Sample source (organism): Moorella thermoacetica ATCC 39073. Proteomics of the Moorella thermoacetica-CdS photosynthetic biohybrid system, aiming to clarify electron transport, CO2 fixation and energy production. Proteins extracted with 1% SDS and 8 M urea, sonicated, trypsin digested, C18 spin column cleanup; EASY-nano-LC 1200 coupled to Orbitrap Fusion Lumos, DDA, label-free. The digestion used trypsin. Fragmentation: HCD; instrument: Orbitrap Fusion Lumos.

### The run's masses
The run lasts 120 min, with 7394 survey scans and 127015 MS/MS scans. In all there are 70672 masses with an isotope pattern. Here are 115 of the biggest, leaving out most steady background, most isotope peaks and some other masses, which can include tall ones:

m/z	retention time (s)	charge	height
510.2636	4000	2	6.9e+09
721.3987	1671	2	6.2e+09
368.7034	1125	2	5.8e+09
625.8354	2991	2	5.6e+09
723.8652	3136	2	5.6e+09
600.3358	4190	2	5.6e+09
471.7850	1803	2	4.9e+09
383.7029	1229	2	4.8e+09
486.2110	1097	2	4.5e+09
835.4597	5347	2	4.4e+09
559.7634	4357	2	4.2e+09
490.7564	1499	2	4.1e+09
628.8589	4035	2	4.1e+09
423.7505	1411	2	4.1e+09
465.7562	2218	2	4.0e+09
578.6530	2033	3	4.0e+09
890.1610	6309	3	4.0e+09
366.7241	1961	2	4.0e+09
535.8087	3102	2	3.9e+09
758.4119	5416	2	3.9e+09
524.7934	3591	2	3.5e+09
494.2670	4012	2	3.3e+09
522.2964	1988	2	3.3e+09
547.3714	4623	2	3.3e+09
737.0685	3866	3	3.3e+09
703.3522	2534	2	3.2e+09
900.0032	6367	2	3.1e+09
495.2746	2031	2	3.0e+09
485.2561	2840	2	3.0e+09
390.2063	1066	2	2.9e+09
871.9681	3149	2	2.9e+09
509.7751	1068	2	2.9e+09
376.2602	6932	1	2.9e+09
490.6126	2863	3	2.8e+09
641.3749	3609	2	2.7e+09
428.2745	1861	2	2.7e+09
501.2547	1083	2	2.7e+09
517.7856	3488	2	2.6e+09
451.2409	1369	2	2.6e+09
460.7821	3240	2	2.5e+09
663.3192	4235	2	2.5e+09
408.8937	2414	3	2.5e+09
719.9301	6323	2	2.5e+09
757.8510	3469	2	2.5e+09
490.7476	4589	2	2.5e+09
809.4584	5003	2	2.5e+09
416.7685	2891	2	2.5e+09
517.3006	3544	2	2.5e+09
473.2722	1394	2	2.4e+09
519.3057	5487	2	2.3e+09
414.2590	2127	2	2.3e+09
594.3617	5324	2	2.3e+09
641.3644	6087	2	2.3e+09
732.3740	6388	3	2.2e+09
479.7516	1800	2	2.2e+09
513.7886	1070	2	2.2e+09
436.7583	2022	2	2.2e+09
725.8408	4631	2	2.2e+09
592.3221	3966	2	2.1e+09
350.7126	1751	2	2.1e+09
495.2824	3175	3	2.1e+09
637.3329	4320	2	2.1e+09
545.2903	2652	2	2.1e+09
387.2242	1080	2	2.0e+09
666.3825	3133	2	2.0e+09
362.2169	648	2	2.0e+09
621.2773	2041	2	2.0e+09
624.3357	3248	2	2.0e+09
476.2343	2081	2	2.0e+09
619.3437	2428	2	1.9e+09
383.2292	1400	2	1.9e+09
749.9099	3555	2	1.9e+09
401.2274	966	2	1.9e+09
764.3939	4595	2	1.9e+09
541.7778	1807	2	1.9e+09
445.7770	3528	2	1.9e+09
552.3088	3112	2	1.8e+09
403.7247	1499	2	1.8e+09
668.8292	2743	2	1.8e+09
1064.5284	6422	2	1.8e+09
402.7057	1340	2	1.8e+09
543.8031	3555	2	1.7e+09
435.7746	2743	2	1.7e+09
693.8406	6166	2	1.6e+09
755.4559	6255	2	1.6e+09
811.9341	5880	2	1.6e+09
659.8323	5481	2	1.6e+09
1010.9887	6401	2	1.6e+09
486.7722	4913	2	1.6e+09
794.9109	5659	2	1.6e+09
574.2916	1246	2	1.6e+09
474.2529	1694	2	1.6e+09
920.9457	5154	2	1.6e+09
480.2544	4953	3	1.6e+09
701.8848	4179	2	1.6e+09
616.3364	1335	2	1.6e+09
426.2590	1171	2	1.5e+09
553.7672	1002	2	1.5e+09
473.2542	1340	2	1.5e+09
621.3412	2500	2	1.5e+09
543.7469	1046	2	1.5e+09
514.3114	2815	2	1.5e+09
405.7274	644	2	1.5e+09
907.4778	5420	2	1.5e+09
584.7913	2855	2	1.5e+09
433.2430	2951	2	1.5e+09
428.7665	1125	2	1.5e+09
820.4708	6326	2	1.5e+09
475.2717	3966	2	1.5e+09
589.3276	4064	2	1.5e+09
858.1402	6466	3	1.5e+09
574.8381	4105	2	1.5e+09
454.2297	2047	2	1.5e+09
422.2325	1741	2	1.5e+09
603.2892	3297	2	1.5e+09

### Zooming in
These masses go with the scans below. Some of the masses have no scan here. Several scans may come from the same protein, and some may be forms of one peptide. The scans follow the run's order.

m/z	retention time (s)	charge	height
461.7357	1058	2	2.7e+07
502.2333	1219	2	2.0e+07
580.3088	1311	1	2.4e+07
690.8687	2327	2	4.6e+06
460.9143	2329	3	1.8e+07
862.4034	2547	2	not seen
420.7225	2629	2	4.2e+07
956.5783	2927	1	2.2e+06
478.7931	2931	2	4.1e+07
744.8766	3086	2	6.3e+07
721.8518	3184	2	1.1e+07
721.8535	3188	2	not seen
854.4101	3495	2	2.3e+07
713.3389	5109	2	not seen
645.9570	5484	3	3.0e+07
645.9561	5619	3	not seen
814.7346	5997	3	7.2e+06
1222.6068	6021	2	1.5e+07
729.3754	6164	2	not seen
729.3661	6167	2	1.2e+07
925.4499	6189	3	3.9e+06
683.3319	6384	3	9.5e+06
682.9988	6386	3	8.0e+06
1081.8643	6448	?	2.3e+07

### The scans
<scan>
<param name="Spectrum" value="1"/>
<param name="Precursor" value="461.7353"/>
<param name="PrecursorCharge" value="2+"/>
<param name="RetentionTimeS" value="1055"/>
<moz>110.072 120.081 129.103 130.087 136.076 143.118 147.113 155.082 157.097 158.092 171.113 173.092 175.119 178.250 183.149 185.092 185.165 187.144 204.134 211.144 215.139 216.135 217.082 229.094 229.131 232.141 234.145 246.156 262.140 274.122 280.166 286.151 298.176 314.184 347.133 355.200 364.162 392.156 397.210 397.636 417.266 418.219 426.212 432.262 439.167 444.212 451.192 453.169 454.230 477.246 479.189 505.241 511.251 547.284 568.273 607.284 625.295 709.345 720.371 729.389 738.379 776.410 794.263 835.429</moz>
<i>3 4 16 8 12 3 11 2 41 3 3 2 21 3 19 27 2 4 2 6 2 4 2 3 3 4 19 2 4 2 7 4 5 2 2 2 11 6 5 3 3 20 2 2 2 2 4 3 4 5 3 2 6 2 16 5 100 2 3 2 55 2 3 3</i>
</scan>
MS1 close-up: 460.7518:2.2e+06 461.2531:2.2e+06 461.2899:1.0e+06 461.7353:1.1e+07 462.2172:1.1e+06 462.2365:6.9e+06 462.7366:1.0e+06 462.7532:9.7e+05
Proposed sequence: SPLGGGGYSK
How sure: near certain
Source protein: Uncharacterized protein (Moth_0321, Q2RLN4)
Assignments: y1 = 147.113 | y2 = 234.145 | y3 = 397.210 | y4 = 454.230 | y5 = 511.251 | y6 = 568.273 | y7 = 625.295 | y8 = 738.379 | y9 = 835.429 | y9^2 = 418.219 | b2 = 185.092 | b3 = 298.176 | b4 = 355.200 | y1-H2O = 129.103 | y1-NH3 = 130.087 | y2-H2O = 216.135 | y7-H2O = 607.284 | y8-H2O = 720.371 | b3-H2O = 280.166 | a2 = 157.097 | int. LG-CO = 143.118 | int. LG = 171.113 | int. PL-CO = 183.149 | int. PL = 211.144 | int. GGGG = 229.094 | immonium Y = 136.076

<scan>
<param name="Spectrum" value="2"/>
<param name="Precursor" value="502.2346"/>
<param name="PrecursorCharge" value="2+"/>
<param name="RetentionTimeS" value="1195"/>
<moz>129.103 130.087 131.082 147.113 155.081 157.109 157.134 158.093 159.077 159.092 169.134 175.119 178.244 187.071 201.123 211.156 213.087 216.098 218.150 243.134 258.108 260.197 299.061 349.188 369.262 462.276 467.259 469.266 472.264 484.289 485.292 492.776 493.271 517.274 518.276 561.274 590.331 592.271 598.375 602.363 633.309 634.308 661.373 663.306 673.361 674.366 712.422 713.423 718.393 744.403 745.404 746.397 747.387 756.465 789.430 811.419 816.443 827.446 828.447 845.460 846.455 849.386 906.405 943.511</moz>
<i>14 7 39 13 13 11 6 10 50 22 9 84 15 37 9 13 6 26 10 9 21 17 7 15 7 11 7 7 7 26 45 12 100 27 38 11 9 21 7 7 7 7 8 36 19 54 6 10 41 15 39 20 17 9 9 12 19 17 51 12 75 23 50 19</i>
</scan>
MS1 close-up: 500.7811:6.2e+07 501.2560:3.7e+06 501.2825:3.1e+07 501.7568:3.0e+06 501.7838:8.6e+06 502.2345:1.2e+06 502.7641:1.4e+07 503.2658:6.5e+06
Proposed sequence: PGWANESSR
How sure: near certain
Source protein: Uncharacterized protein (Moth_0321, Q2RLN4)
Assignments: y1 = 175.119 | y5 = 592.271 | y6 = 663.306 | y7 = 849.386 | y8 = 906.405 | b2 = 155.081 | y1-H2O = 157.109 | y1-NH3 = 158.093 | immonium W = 159.092

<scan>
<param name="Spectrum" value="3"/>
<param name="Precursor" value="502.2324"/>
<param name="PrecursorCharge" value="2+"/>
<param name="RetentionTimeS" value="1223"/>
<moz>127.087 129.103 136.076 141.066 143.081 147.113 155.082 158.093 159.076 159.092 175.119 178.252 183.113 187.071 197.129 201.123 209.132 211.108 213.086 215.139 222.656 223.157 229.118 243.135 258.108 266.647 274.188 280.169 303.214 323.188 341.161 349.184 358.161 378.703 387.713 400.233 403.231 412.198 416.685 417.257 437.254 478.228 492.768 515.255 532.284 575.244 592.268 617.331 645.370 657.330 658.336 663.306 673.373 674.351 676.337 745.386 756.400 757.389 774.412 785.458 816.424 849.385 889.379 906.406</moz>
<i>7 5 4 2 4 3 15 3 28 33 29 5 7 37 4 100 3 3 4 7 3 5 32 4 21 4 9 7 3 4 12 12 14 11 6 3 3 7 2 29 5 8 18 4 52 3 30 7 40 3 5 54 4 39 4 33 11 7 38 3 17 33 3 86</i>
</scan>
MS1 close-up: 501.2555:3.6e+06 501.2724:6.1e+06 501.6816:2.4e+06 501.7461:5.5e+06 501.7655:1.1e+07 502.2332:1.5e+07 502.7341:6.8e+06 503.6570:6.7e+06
Same precursor as scan 2 and at about the same time. Recurring here: scan 2's b2, y1, y5, y6, y7 and y8.
Proposed sequence: PGWANESSR
How sure: near certain
Source protein: Uncharacterized protein (Moth_0321, Q2RLN4)
Assignments: y1 = 175.119 | y3 = 349.184 | y4 = 478.228 | y5 = 592.268 | y6 = 663.306 | y7 = 849.385 | y8 = 906.406 | b2 = 155.082 | b3 = 341.161 | b4 = 412.198 | y1-NH3 = 158.093 | y5-NH3 = 575.244 | y7-NH3^2 = 416.685 | y8-NH3 = 889.379 | a2 = 127.087 | immonium W = 159.092

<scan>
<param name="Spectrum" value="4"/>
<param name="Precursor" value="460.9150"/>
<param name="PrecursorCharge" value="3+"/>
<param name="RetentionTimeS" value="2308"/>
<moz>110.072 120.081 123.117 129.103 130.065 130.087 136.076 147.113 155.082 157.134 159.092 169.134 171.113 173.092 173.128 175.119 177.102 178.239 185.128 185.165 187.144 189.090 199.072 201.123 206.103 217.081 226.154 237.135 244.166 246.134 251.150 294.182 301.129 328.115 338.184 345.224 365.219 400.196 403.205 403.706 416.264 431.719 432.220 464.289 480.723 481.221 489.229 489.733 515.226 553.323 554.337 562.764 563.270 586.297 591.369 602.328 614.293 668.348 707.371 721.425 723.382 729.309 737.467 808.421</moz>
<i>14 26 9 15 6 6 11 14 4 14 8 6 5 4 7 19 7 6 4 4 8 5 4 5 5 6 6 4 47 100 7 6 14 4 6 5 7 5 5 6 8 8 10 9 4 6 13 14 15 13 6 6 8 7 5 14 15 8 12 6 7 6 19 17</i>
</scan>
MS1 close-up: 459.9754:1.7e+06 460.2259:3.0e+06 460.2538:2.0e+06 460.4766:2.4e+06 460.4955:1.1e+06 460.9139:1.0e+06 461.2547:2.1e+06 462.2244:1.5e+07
Proposed sequence: VTVHTANWIDPK
How sure: very likely
Source protein: Uncharacterized protein (Moth_0321, Q2RLN4)
Assignments: y1 = 147.113 | y2 = 244.166 | b2 = 201.123 | b7 = 723.382 | y1-H2O = 129.103 | y1-NH3 = 130.087 | y2-H2O = 226.154 | a2 = 173.128 | immonium H = 110.072 | immonium W = 159.092

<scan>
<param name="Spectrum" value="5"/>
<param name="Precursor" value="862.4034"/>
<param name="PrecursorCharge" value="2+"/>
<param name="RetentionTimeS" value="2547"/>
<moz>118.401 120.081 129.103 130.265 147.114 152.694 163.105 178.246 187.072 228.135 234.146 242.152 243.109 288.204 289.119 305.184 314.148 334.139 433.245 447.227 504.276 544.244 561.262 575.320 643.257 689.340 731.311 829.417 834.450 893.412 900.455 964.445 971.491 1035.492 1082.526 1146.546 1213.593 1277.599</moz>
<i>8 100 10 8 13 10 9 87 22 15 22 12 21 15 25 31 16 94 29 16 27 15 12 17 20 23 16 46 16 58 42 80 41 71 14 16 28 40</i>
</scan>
Proposed sequence: DAFLNQAAGM(+15.99)NAAQASK
How sure: very likely
Source protein: Uncharacterized protein (Moth_0321, Q2RLN4)
Assignments: y1 = 147.114 | y2 = 234.146 | y3 = 305.184 | y4 = 433.245 | y5 = 504.276 | y6 = 575.320 | y9 = 893.412 | y10 = 964.445 | y11 = 1035.492 | y13 = 1277.599 | b2 = 187.072 | b3 = 334.139 | b4 = 447.227 | b5 = 561.262 | y1-H2O = 129.103 | y9-CH4SO = 829.417 | y10-CH4SO = 900.455 | y11-CH4SO = 971.491 | y13-CH4SO = 1213.593 | b5-NH3 = 544.244 | int. LN = 228.135 | int. NQ = 243.109 | int. NQA = 314.148 | immonium F = 120.081

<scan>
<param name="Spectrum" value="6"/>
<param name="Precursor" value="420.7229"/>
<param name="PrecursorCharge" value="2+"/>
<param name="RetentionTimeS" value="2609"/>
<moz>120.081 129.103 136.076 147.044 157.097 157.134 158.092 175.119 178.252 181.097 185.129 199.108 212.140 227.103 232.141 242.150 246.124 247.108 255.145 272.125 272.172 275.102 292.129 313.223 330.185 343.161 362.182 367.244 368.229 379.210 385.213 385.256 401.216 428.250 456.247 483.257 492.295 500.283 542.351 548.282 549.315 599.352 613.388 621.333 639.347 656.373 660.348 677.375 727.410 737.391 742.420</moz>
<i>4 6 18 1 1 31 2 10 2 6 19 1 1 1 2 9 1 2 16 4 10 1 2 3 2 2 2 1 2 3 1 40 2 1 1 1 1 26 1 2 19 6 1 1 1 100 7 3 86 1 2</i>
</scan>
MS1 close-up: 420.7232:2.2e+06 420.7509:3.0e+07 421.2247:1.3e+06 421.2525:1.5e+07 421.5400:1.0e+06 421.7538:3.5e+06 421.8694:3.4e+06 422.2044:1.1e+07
Proposed sequence: YQGIFGR
How sure: near certain
Source protein: Uncharacterized protein (Moth_0321, Q2RLN4)
Assignments: y1 = 175.119 | y2 = 232.141 | y3 = 379.210 | y4 = 492.295 | y5 = 549.315 | y6 = 677.375 | b2 = 292.129 | y1-NH3 = 158.092 | y3-NH3 = 362.182 | y6-NH3 = 660.348 | b2-NH3 = 275.102 | immonium F = 120.081 | immonium Y = 136.076
Likely also present: IAGVDLPR, 2+, precursor 420.75. Ions: b2 = 185.129 | b3 = 242.150 | y2 = 272.172 | y3 = 385.256 | b5 = 456.247 | y4 = 500.283 | y5 = 599.352 | y6 = 656.373 | y7 = 727.410

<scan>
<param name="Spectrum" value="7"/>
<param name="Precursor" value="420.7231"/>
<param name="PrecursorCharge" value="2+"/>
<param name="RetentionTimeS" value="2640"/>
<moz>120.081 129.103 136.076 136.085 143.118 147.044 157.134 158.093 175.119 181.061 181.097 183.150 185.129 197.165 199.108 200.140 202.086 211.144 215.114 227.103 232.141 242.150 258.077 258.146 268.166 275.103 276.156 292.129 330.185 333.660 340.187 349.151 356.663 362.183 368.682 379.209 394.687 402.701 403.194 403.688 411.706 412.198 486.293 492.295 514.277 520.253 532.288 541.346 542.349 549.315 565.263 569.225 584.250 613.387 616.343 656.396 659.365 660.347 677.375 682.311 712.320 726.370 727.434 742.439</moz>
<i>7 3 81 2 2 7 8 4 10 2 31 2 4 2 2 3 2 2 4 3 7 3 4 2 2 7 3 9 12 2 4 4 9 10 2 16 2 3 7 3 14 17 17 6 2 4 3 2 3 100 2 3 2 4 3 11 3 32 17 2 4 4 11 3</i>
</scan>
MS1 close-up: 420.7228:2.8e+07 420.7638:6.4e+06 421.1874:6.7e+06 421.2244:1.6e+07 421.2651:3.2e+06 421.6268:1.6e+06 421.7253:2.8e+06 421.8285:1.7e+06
Same precursor as scan 6. Recurring here: scan 6's b2, y1, y2, y3, y4, y5 and y6.
Proposed sequence: YQGIFGR
How sure: near certain
Source protein: Uncharacterized protein (Moth_0321, Q2RLN4)
Assignments: y1 = 175.119 | y2 = 232.141 | y3 = 379.209 | y4 = 492.295 | y5 = 549.315 | y6 = 677.375 | b2 = 292.129 | b3 = 349.151 | y1-NH3 = 158.093 | y2-NH3 = 215.114 | y3-NH3 = 362.183 | y5-NH3 = 532.288 | y6-NH3 = 660.347 | b2-NH3 = 275.103 | immonium F = 120.081 | immonium Y = 136.076
Likely also present: LAGLPLEK, 2+, precursor 420.76. Ions: b2 = 185.129 | b3 = 242.150 | y2 = 276.156 | y4 = 486.293 | y6 = 656.396 | y7 = 727.434

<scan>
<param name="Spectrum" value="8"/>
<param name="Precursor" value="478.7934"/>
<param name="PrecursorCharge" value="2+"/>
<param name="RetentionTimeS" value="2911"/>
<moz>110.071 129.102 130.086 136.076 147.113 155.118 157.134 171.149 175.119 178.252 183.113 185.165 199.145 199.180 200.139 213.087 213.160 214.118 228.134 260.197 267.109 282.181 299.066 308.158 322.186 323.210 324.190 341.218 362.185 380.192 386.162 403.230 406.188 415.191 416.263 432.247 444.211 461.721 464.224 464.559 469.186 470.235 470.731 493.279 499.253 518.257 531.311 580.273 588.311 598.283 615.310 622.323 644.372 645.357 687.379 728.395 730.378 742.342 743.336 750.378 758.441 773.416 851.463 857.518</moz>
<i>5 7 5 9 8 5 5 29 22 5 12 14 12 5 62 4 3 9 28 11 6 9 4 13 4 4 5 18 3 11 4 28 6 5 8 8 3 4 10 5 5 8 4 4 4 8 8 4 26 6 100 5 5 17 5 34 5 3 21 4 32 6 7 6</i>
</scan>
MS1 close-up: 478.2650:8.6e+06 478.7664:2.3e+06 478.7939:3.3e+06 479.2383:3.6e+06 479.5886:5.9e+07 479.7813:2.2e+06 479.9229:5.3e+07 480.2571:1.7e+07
Proposed sequence: VVINVGDIK
How sure: near certain
Source protein: Uncharacterized protein (Moth_0321, Q2RLN4)
Assignments: y1 = 147.113 | y2 = 260.197 | y4 = 432.247 | y5 = 531.311 | y6 = 645.357 | y7 = 758.441 | y8 = 857.518 | b2 = 199.145 | y1-H2O = 129.102 | y1-NH3 = 130.086 | a2 = 171.149
Likely also present: EHLIEQVGDQLR, 3+, precursor 479.59. Ions: y1 = 175.119 | b2 = 267.109 | b3 = 380.192 | y3 = 416.263 | b4 = 493.279 | y5 = 588.311 | b5 = 622.323 | y6 = 687.379 | b6 = 750.378

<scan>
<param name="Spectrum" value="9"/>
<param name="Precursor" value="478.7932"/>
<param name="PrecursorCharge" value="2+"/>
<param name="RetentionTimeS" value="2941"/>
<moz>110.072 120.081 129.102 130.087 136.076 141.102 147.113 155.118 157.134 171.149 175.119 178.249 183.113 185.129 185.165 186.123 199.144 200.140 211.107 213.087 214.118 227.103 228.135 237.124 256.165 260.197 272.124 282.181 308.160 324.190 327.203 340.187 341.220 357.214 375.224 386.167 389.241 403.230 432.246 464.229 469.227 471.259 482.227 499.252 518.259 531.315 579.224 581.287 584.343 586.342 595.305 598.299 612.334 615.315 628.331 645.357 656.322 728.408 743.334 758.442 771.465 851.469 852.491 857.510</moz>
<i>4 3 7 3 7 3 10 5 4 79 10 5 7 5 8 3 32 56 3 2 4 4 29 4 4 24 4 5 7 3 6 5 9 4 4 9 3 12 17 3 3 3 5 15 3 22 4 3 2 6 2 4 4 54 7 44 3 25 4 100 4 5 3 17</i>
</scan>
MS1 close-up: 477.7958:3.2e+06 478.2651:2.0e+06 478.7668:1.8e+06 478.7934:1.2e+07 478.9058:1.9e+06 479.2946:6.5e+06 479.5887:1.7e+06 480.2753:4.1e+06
Same precursor as scan 8. Shared peaks include that scan's b2, y1, y2, y4, y5, y6, y7 and y8.
Proposed sequence: VVINVGDIK
How sure: near certain
Source protein: Uncharacterized protein (Moth_0321, Q2RLN4)
Assignments: y1 = 147.113 | y2 = 260.197 | y3 = 375.224 | y4 = 432.246 | y5 = 531.315 | y6 = 645.357 | y7 = 758.442 | y8 = 857.510 | b2 = 199.144 | y1-H2O = 129.102 | y1-NH3 = 130.087 | y3-H2O = 357.214 | y6-NH3 = 628.331 | a2 = 171.149 | int. NV-CO = 186.123 | int. IN-CO = 200.140 | int. NV = 214.118 | int. IN = 228.135 | int. VGD = 272.124 | int. VIN = 327.203 | int. NVGD = 386.167

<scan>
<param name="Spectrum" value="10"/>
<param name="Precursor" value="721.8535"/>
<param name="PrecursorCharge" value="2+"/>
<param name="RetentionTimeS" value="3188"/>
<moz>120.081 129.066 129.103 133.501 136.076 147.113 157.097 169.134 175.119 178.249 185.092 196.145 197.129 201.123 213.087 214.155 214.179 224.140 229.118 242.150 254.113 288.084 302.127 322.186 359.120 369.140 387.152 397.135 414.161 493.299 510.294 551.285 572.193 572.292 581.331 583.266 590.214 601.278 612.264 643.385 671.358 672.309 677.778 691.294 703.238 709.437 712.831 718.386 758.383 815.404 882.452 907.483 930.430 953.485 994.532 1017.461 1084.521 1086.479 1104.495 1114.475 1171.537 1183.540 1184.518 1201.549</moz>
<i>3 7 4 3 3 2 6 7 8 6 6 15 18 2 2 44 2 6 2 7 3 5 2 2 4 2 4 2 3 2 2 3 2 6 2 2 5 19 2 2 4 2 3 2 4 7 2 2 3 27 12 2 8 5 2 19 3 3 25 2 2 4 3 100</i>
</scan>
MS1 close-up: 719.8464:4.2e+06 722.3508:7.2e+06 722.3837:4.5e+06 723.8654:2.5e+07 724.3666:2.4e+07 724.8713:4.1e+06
Proposed sequence: QIPSSDGSVSYFR
How sure: near certain
Source protein: Uncharacterized protein (Moth_0321, Q2RLN4)
Assignments: y1 = 175.119 | y2 = 322.186 | y5 = 671.358 | y6 = 758.383 | y7 = 815.404 | y8 = 930.430 | y9 = 1017.461 | y10 = 1104.495 | y11 = 1201.549 | y11^2 = 601.278 | b2 = 242.150 | y10-H2O = 1086.479 | y11-H2O = 1183.540 | y11-NH3 = 1184.518 | b2-H2O = 224.140 | a2 = 214.155 | int. PS-CO = 157.097 | int. PS = 185.092 | int. PSSD = 387.152 | immonium F = 120.081 | immonium Y = 136.076

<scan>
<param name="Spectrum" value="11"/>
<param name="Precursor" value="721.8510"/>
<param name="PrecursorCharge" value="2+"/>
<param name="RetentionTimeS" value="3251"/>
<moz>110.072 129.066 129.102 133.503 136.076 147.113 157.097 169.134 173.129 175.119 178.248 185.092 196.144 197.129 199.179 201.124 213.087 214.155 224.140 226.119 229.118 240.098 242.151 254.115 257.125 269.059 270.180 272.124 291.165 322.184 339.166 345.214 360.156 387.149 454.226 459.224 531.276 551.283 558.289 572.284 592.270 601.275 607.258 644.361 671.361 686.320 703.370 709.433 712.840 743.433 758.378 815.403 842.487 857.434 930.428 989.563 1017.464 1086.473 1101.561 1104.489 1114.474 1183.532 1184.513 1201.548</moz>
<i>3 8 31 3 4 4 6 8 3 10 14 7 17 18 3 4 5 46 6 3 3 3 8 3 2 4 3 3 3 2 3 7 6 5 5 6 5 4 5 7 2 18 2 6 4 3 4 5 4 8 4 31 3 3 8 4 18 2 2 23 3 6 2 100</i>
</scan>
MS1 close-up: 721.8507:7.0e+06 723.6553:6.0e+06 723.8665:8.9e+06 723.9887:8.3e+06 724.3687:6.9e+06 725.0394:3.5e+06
The same precursor as scan 10. The peaks in common include that scan's y5, y6, y7, y8, y9, y10, y11 and y11^2.
Proposed sequence: QIPSSDGSVSYFR
How sure: near certain
Source protein: Uncharacterized protein (Moth_0321, Q2RLN4)
Assignments: y1 = 175.119 | y2 = 322.184 | y4 = 572.284 | y5 = 671.361 | y6 = 758.378 | y7 = 815.403 | y8 = 930.428 | y9 = 1017.464 | y10 = 1104.489 | y11 = 1201.548 | y11^2 = 601.275 | b2 = 242.151 | y10-H2O = 1086.473 | y11-H2O = 1183.532 | y11-NH3 = 1184.513 | y11-H2O^2 = 592.270 | b2-H2O = 224.140 | a2 = 214.155 | precursor-H2O^2 = 712.840 | int. PS-CO = 157.097 | int. PS = 185.092 | int. PSS-H2O = 254.115 | int. PSS = 272.124 | int. PSSD = 387.149 | immonium Y = 136.076

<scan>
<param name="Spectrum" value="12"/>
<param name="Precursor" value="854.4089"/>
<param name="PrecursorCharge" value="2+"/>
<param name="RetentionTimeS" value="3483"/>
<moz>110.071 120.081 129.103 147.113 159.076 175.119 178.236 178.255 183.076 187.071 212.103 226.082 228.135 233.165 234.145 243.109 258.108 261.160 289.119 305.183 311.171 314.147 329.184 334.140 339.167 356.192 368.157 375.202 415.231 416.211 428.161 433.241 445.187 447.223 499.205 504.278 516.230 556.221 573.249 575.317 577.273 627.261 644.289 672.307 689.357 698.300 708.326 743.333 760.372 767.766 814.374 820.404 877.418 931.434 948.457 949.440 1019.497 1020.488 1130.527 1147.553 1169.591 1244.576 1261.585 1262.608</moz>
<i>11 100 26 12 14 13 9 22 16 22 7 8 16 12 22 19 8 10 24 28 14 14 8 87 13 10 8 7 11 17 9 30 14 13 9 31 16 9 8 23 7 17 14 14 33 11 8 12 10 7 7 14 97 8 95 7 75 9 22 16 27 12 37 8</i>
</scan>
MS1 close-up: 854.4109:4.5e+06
Compared with scan 5, the neutral mass is about 15.99 Da lighter. Shared peaks include that scan's b3, b4, y1, y2, y3, y4, y5 and y6. Shifted by that mass: scan 5's y9 to 877.418, y10 to 948.457, y11 to 1019.497, y13 to 1261.585.
Proposed sequence: DAFLNQAAGMNAAQASK
How sure: near certain
Source protein: Uncharacterized protein (Moth_0321, Q2RLN4)
Assignments: y1 = 147.113 | y2 = 234.145 | y3 = 305.183 | y4 = 433.241 | y5 = 504.278 | y6 = 575.317 | y7 = 689.357 | y8 = 820.404 | y9 = 877.418 | y10 = 948.457 | y11 = 1019.497 | y12 = 1147.553 | y13 = 1261.585 | b2 = 187.071 | b3 = 334.140 | b4 = 447.223 | y1-H2O = 129.103 | y4-H2O = 415.231 | y4-NH3 = 416.211 | y10-NH3 = 931.434 | y12-NH3 = 1130.527 | y13-NH3 = 1244.576 | b7-NH3 = 743.333 | b8-NH3 = 814.374 | a2 = 159.076 | int. LN = 228.135 | int. FL-CO = 233.165 | int. NQ = 243.109 | int. FL = 261.160 | int. NQA = 314.147 | int. LNQ = 356.192 | int. FLN = 375.202 | immonium F = 120.081

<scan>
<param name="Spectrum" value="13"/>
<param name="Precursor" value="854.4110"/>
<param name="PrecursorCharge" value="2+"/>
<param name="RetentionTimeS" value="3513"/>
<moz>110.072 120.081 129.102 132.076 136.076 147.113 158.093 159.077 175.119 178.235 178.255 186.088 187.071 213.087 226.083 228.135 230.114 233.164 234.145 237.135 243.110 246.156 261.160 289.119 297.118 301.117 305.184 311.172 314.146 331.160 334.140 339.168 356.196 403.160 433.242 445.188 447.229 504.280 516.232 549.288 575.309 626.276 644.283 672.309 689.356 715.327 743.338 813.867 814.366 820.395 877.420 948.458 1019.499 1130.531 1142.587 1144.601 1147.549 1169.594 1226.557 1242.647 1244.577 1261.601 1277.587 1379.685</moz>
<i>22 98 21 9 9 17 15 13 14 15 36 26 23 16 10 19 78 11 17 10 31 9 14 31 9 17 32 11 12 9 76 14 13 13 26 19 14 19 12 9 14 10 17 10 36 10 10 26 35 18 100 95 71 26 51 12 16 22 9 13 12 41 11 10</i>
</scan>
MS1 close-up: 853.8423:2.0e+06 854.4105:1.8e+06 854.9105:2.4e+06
The same precursor as scan 12 and at about the same time. Shared peaks include scan 12's y6, y7, y8, y9, y10, y11, y12 and y13.
Proposed sequence: DAFLNQAAGMNAAQASK
How sure: near certain
Source protein: Uncharacterized protein (Moth_0321, Q2RLN4)
Assignments: y1 = 147.113 | y2 = 234.145 | y3 = 305.184 | y4 = 433.242 | y5 = 504.280 | y6 = 575.309 | y7 = 689.356 | y8 = 820.395 | y9 = 877.420 | y10 = 948.458 | y11 = 1019.499 | y12 = 1147.549 | y13 = 1261.601 | b2 = 187.071 | b3 = 334.140 | b4 = 447.229 | y1-H2O = 129.102 | y12-NH3 = 1130.531 | y13-NH3 = 1244.577 | b6-NH3 = 672.309 | b7-NH3 = 743.338 | b8-NH3 = 814.366 | a2 = 159.077 | int. NA-CO = 158.093 | int. NA = 186.088 | int. LN = 228.135 | int. FL-CO = 233.164 | int. NQ = 243.110 | int. FL = 261.160 | int. NQA = 314.146 | int. LNQ = 356.196 | immonium F = 120.081

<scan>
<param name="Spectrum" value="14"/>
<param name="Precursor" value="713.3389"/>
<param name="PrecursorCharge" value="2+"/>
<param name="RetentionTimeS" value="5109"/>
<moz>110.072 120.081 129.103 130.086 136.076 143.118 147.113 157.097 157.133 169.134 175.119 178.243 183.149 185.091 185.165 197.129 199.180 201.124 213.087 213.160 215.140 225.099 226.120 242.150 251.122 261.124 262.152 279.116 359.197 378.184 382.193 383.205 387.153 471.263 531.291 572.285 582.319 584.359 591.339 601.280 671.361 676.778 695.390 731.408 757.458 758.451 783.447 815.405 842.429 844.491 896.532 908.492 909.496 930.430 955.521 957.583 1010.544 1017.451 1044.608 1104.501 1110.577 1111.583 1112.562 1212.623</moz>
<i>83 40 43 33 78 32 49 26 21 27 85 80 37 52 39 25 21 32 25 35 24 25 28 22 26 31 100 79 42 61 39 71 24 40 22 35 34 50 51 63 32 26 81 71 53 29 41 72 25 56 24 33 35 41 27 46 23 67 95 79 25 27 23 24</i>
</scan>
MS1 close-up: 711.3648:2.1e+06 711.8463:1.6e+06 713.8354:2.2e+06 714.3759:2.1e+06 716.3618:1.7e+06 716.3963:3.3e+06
Relative to scan 11, the neutral mass is about 17.02 Da lighter. The peaks in common include that scan's y1, y4, y5, y7, y8, y9 and y11^2.
Proposed sequence: (-17.03)-QIPSSDGSVSYFR
How sure: near certain
Source protein: Uncharacterized protein (Moth_0321, Q2RLN4)
Assignments: y1 = 175.119 | y4 = 572.285 | y5 = 671.361 | y7 = 815.405 | y8 = 930.430 | y9 = 1017.451 | y11^2 = 601.280 | b11 = 1104.501 | a2 = 197.129 | int. PSSD = 387.153 | immonium F = 120.081 | immonium Y = 136.076

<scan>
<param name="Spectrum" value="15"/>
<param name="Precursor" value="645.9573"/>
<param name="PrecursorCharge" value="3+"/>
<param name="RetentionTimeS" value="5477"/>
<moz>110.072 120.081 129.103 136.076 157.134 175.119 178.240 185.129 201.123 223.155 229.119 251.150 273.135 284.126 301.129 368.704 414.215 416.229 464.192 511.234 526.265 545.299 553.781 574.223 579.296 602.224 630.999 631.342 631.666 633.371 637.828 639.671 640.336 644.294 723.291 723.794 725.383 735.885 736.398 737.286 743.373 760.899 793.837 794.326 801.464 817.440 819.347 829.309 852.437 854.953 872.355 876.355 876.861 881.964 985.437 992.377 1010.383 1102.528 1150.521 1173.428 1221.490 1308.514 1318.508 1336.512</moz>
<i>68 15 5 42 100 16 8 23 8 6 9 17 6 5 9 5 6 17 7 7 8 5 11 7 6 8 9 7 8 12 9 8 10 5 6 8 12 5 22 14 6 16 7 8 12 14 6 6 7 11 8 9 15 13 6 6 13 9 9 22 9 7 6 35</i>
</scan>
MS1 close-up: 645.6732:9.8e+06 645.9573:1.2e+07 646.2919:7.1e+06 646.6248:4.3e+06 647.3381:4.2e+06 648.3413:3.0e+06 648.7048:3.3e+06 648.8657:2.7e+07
Proposed sequence: ALDSFDHGSTYYYHLF
How sure: likely
Source protein: Uncharacterized protein (Moth_0321, Q2RLN4), if the peptide is right
Assignments: y3 = 416.229 | y4 = 579.296 | y9 = 1150.521 | y10^2 = 644.294 | b2 = 185.129 | a2 = 157.134 | int. YHL = 414.215 | int. YYH = 464.192 | immonium H = 110.072 | immonium F = 120.081 | immonium Y = 136.076

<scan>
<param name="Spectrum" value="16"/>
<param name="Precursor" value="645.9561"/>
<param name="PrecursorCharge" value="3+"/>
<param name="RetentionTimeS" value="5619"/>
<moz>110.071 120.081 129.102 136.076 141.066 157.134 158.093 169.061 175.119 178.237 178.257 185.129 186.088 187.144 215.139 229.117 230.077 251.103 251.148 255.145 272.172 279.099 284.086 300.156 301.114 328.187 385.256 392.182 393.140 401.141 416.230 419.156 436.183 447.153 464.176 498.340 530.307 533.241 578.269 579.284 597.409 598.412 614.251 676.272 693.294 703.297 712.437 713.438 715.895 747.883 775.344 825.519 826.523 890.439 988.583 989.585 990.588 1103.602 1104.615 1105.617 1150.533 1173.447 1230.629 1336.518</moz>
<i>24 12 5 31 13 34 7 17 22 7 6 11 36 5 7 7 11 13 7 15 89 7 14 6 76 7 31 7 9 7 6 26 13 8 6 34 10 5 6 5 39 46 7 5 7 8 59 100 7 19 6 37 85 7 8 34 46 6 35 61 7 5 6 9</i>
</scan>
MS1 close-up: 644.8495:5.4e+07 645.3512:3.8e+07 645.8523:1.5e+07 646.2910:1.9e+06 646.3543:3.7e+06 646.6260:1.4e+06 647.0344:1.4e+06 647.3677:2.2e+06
Proposed sequence: ALDSFDHGSTYYYHLF
How sure: likely
Source protein: Uncharacterized protein (Moth_0321, Q2RLN4), if the peptide is right
Assignments: y3 = 416.230 | y9 = 1150.533 | y12^2 = 775.344 | b2 = 185.129 | b3 = 300.156 | a2 = 157.134 | immonium H = 110.071 | immonium F = 120.081 | immonium Y = 136.076

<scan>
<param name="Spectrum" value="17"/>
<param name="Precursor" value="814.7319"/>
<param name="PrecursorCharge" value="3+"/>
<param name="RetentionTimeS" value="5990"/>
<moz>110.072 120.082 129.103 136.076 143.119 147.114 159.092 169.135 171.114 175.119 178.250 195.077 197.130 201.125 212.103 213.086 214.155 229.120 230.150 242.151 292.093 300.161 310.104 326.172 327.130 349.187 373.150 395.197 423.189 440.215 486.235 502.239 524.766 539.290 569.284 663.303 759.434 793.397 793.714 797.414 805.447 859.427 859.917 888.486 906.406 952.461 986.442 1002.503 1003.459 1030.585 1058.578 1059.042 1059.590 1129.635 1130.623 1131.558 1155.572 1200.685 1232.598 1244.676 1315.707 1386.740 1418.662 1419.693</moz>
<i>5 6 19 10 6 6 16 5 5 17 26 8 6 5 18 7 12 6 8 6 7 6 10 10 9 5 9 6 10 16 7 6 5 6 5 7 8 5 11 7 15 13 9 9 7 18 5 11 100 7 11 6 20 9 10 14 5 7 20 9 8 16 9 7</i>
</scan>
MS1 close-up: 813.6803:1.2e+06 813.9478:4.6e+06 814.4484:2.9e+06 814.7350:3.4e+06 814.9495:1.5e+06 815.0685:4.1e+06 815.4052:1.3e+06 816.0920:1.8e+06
Relative to scan 2, this peptide measures about 1438.72 Da heavier. Recurring here: that scan's y1, y6 and y8.
Proposed sequence: NPDLVWGELWTKPGWANESSR
How sure: near certain
Source protein: Uncharacterized protein (Moth_0321, Q2RLN4)
Assignments: y1 = 175.119 | y3 = 349.187 | y6 = 663.303 | y8 = 906.406 | y9 = 1003.459 | y9^2 = 502.239 | y10 = 1131.558 | y11 = 1232.598 | y12 = 1418.662 | y15^2 = 859.427 | y16^2 = 952.461 | b2 = 212.103 | b3 = 327.130 | b4 = 440.215 | b5 = 539.290 | b14^2 = 797.414 | y9-NH3 = 986.442 | y20-H2O^2 = 1155.572 | b2-NH3 = 195.077 | b3-NH3 = 310.104 | b4-NH3 = 423.189 | int. DL-CO = 201.125 | int. PD = 213.086 | int. DL = 229.120 | int. TK = 230.150 | int. PDL = 326.172 | int. WGE = 373.150 | int. WGEL = 486.235 | immonium W = 159.092

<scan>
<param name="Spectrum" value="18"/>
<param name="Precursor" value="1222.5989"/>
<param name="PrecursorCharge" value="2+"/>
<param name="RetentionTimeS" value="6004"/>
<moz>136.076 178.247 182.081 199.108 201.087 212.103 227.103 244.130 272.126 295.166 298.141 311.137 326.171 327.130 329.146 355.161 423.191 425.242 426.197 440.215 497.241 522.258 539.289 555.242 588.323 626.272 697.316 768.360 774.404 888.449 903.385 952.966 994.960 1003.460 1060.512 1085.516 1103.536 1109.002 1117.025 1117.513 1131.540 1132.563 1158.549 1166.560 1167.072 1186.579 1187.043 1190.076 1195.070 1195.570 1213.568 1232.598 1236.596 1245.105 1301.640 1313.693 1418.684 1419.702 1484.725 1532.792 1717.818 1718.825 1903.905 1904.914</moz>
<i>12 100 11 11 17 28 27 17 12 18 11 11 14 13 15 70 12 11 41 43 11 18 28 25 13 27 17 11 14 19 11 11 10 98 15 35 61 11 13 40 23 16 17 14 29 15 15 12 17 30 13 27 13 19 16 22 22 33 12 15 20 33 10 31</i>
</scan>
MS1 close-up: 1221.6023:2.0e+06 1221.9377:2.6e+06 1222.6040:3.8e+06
Proposed sequence: NPDLVWGELWTKPGWANESSR at M+2
How sure: very likely
Source protein: Uncharacterized protein (Moth_0321, Q2RLN4)
Assignments: y9 = 1003.460 | y10 = 1131.540 | y11 = 1232.598 | y12 = 1418.684 | y15 = 1717.818 | y16 = 1903.905 | b2 = 212.103 | b3 = 327.130 | b4 = 440.215 | b5 = 539.289 | b4-NH3 = 423.191 | b5-NH3 = 522.258 | int. PDL = 326.171 | int. PDLV = 425.242 | y15 M+1 = 1718.825 | y16 M+1 = 1904.914

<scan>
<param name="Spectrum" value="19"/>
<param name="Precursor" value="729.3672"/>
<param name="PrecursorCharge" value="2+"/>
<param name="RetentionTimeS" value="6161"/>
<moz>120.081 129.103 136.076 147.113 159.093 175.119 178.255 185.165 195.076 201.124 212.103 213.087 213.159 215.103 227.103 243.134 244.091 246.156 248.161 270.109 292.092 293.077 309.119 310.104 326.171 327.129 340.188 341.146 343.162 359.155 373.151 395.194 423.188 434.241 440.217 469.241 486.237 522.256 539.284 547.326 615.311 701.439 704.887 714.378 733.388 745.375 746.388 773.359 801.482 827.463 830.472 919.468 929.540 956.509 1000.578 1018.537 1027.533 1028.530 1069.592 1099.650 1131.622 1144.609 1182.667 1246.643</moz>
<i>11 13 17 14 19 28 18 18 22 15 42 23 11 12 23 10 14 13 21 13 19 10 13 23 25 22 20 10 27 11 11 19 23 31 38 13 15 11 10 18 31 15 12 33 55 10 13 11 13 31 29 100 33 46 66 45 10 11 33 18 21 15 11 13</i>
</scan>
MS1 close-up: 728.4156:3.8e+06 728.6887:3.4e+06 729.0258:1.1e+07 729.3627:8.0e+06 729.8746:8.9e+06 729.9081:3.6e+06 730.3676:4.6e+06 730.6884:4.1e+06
Compared with scan 17, this peptide measures about 984.45 Da lighter. Shared peaks include scan 17's b2, b3, b4 and b5.
Proposed sequence: NPDLVWGELWTK
How sure: very likely
Source protein: Uncharacterized protein (Moth_0321, Q2RLN4)
Assignments: y1 = 147.113 | y2 = 248.161 | y3 = 434.241 | y4 = 547.326 | y6 = 733.388 | y7 = 919.468 | y8 = 1018.537 | y9 = 1131.622 | y10 = 1246.643 | b2 = 212.103 | b3 = 327.129 | b4 = 440.217 | b5 = 539.284 | y1-H2O = 129.103 | y10-NH3^2 = 615.311 | b2-NH3 = 195.076 | b3-H2O = 309.119 | b3-NH3 = 310.104 | b4-NH3 = 423.188 | b5-NH3 = 522.256 | int. LV-CO = 185.165 | int. PD = 213.087 | int. LV = 213.159 | int. EL = 243.134 | int. PDL = 326.171 | int. WGE = 373.151 | int. WGEL = 486.237 | immonium W = 159.093

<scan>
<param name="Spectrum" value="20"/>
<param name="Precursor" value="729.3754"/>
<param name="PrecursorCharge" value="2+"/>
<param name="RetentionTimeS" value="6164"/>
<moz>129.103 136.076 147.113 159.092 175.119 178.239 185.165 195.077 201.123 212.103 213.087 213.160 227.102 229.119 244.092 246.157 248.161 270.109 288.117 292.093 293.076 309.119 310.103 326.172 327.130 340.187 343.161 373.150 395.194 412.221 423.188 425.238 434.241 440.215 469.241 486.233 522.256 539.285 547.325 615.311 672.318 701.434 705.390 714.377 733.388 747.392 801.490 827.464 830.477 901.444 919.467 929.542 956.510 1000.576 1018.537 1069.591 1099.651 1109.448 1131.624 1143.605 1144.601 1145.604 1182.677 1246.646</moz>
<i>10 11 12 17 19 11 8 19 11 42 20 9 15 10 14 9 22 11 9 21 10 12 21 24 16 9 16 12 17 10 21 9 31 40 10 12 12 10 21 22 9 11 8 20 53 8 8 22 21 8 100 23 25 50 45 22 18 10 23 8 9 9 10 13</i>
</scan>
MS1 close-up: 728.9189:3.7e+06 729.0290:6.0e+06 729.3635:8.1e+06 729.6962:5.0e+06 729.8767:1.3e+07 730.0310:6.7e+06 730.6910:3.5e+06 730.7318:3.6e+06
Same precursor as scan 19 and at about the same time. Recurring here: that scan's y2, y3, y4, y6, y7, y8, y9 and y10.
Proposed sequence: NPDLVWGELWTK
How sure: near certain
Source protein: Uncharacterized protein (Moth_0321, Q2RLN4)
Assignments: y1 = 147.113 | y2 = 248.161 | y3 = 434.241 | y4 = 547.325 | y6 = 733.388 | y7 = 919.467 | y8 = 1018.537 | y9 = 1131.624 | y10 = 1246.646 | b2 = 212.103 | b3 = 327.130 | b4 = 440.215 | b5 = 539.285 | y1-H2O = 129.103 | y10-NH3^2 = 615.311 | b2-NH3 = 195.077 | b3-H2O = 309.119 | b3-NH3 = 310.103 | b4-NH3 = 423.188 | b5-NH3 = 522.256 | a4 = 412.221 | int. LV-CO = 185.165 | int. DL-CO = 201.123 | int. PD = 213.087 | int. LV = 213.160 | int. DL = 229.119 | int. PDL = 326.172 | int. WGE = 373.150 | int. PDLV = 425.238 | int. WGEL = 486.233 | immonium W = 159.092

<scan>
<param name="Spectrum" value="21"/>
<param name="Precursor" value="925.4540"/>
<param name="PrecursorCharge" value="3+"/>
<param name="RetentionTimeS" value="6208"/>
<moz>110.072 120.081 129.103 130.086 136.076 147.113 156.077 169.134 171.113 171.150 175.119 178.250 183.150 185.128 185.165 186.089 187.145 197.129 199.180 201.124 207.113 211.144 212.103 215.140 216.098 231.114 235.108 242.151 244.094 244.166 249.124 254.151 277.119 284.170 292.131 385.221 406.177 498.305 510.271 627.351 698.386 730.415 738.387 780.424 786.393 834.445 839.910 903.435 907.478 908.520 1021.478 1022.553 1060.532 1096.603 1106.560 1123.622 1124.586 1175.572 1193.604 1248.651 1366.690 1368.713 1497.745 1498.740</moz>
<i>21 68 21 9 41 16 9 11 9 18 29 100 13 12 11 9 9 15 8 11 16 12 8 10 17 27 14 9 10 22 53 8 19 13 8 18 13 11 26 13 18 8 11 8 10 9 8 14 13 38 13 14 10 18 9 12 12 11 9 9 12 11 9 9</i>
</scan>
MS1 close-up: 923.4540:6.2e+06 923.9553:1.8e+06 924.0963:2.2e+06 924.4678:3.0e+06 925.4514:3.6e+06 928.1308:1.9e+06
Proposed sequence: VPVLFYDPSPNGAEYNTEANTFSLK at M+1
How sure: toss-up
Source protein: Uncharacterized protein (Moth_0321, Q2RLN4), if the peptide is right
Assignments: y1 = 147.113 | y7 = 780.424 | b2 = 197.129 | b7 = 834.445 | y1-H2O = 129.103 | y1-NH3 = 130.086 | y10-H2O = 1106.560 | a2 = 169.134 | immonium F = 120.081 | immonium Y = 136.076

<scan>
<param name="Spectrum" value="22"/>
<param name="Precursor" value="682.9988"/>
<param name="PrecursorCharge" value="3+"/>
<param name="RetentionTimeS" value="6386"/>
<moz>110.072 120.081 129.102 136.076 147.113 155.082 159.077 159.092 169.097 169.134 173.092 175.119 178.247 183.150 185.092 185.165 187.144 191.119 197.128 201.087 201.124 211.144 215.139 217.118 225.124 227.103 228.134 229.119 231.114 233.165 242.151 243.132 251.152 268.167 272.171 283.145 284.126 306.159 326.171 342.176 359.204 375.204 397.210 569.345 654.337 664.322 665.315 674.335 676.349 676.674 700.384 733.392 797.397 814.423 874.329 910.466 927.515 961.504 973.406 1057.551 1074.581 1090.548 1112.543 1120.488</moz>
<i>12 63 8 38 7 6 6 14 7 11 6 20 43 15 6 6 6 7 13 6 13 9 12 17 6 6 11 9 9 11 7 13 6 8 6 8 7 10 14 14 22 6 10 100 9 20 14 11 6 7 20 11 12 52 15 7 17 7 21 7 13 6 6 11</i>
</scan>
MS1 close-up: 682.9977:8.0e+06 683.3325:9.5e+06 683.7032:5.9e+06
Proposed sequence: WGEDMSPAVFLNMPLPSR
How sure: very likely
Source protein: Uncharacterized protein (Moth_0321, Q2RLN4)
Assignments: y1 = 175.119 | y3 = 359.204 | y5 = 569.345 | y6 = 700.384 | y7 = 814.423 | y8 = 927.515 | y9 = 1074.581 | b8 = 874.329 | b9 = 973.406 | b10 = 1120.488 | y3-NH3 = 342.176 | y4-NH3^2 = 228.134 | y7-NH3 = 797.397 | y8-NH3 = 910.466 | y9-NH3 = 1057.551 | int. PA = 169.097 | int. PL-CO = 183.150 | int. SP = 185.092 | int. PL = 211.144 | int. PAV = 268.167 | int. FLN = 375.204 | immonium F = 120.081 | immonium W = 159.092

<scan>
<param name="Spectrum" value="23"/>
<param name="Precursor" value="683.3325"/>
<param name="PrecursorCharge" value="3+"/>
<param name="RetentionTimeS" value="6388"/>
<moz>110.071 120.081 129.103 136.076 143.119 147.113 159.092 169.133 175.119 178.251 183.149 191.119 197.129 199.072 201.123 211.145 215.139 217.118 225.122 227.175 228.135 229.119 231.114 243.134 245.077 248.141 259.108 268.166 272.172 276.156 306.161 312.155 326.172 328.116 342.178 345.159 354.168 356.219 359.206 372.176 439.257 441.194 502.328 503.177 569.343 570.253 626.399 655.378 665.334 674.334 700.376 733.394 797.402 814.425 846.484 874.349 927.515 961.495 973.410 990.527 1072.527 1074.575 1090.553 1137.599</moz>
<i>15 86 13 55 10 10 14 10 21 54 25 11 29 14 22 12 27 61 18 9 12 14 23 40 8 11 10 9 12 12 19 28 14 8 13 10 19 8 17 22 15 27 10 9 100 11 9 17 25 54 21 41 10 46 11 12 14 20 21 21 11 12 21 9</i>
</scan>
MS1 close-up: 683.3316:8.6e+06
Proposed sequence: WGEDMSPAVFLNMPLPSR at M+1
How sure: very likely
Source protein: Uncharacterized protein (Moth_0321, Q2RLN4)
Assignments: y1 = 175.119 | y3 = 359.206 | y5 = 569.343 | y6 = 700.376 | y7 = 814.425 | y8 = 927.515 | y9 = 1074.575 | b8 = 874.349 | b9 = 973.410 | y3-NH3 = 342.178 | y4-NH3^2 = 228.135 | y7-NH3 = 797.402 | a3 = 345.159 | int. PAV = 268.166 | immonium F = 120.081 | immonium W = 159.092

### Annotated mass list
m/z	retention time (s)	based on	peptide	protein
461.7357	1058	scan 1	SPLGGGGYSK	Uncharacterized protein (Q2RLN4)
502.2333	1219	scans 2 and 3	PGWANESSR	Uncharacterized protein (Q2RLN4)
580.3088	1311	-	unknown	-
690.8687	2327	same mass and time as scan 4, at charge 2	VTVHTANWIDPK	Uncharacterized protein (Q2RLN4)
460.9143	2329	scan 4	VTVHTANWIDPK	Uncharacterized protein (Q2RLN4)
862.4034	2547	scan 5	DAFLNQAAGM(+15.99)NAAQASK	Uncharacterized protein (Q2RLN4)
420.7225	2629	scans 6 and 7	YQGIFGR	Uncharacterized protein (Q2RLN4)
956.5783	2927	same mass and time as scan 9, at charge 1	VVINVGDIK	Uncharacterized protein (Q2RLN4)
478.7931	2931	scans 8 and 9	VVINVGDIK	Uncharacterized protein (Q2RLN4)
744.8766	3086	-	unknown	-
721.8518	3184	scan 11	QIPSSDGSVSYFR	Uncharacterized protein (Q2RLN4)
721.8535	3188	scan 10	QIPSSDGSVSYFR	Uncharacterized protein (Q2RLN4)
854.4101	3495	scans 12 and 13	DAFLNQAAGMNAAQASK	Uncharacterized protein (Q2RLN4)
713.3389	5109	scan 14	(-17.03)-QIPSSDGSVSYFR	Uncharacterized protein (Q2RLN4)
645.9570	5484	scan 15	ALDSFDHGSTYYYHLF (uncertain)	Uncharacterized protein (Q2RLN4), if the peptide is right
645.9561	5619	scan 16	ALDSFDHGSTYYYHLF (uncertain)	Uncharacterized protein (Q2RLN4), if the peptide is right
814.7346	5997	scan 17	NPDLVWGELWTKPGWANESSR	Uncharacterized protein (Q2RLN4)
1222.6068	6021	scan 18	NPDLVWGELWTKPGWANESSR at M+2	Uncharacterized protein (Q2RLN4)
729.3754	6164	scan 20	NPDLVWGELWTK	Uncharacterized protein (Q2RLN4)
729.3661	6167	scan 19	NPDLVWGELWTK	Uncharacterized protein (Q2RLN4)
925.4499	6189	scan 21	VPVLFYDPSPNGAEYNTEANTFSLK at M+1 (uncertain)	Uncharacterized protein (Q2RLN4), if the peptide is right
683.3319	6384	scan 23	WGEDMSPAVFLNMPLPSR at M+1	Uncharacterized protein (Q2RLN4)
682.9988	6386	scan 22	WGEDMSPAVFLNMPLPSR	Uncharacterized protein (Q2RLN4)
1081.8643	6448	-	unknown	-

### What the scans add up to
- Scans 1, 2, 3, 4, 5, 6, 7, 8, 9, 10, 11, 12, 13, 14, 17, 18, 19, 20, 22 and 23: 10 peptides of Uncharacterized protein (Moth_0321, Q2RLN4). These scans cover residues 26-35, 81-101 and 133-208 of its 681 residues. Scans 15, 16 and 21 may belong here too.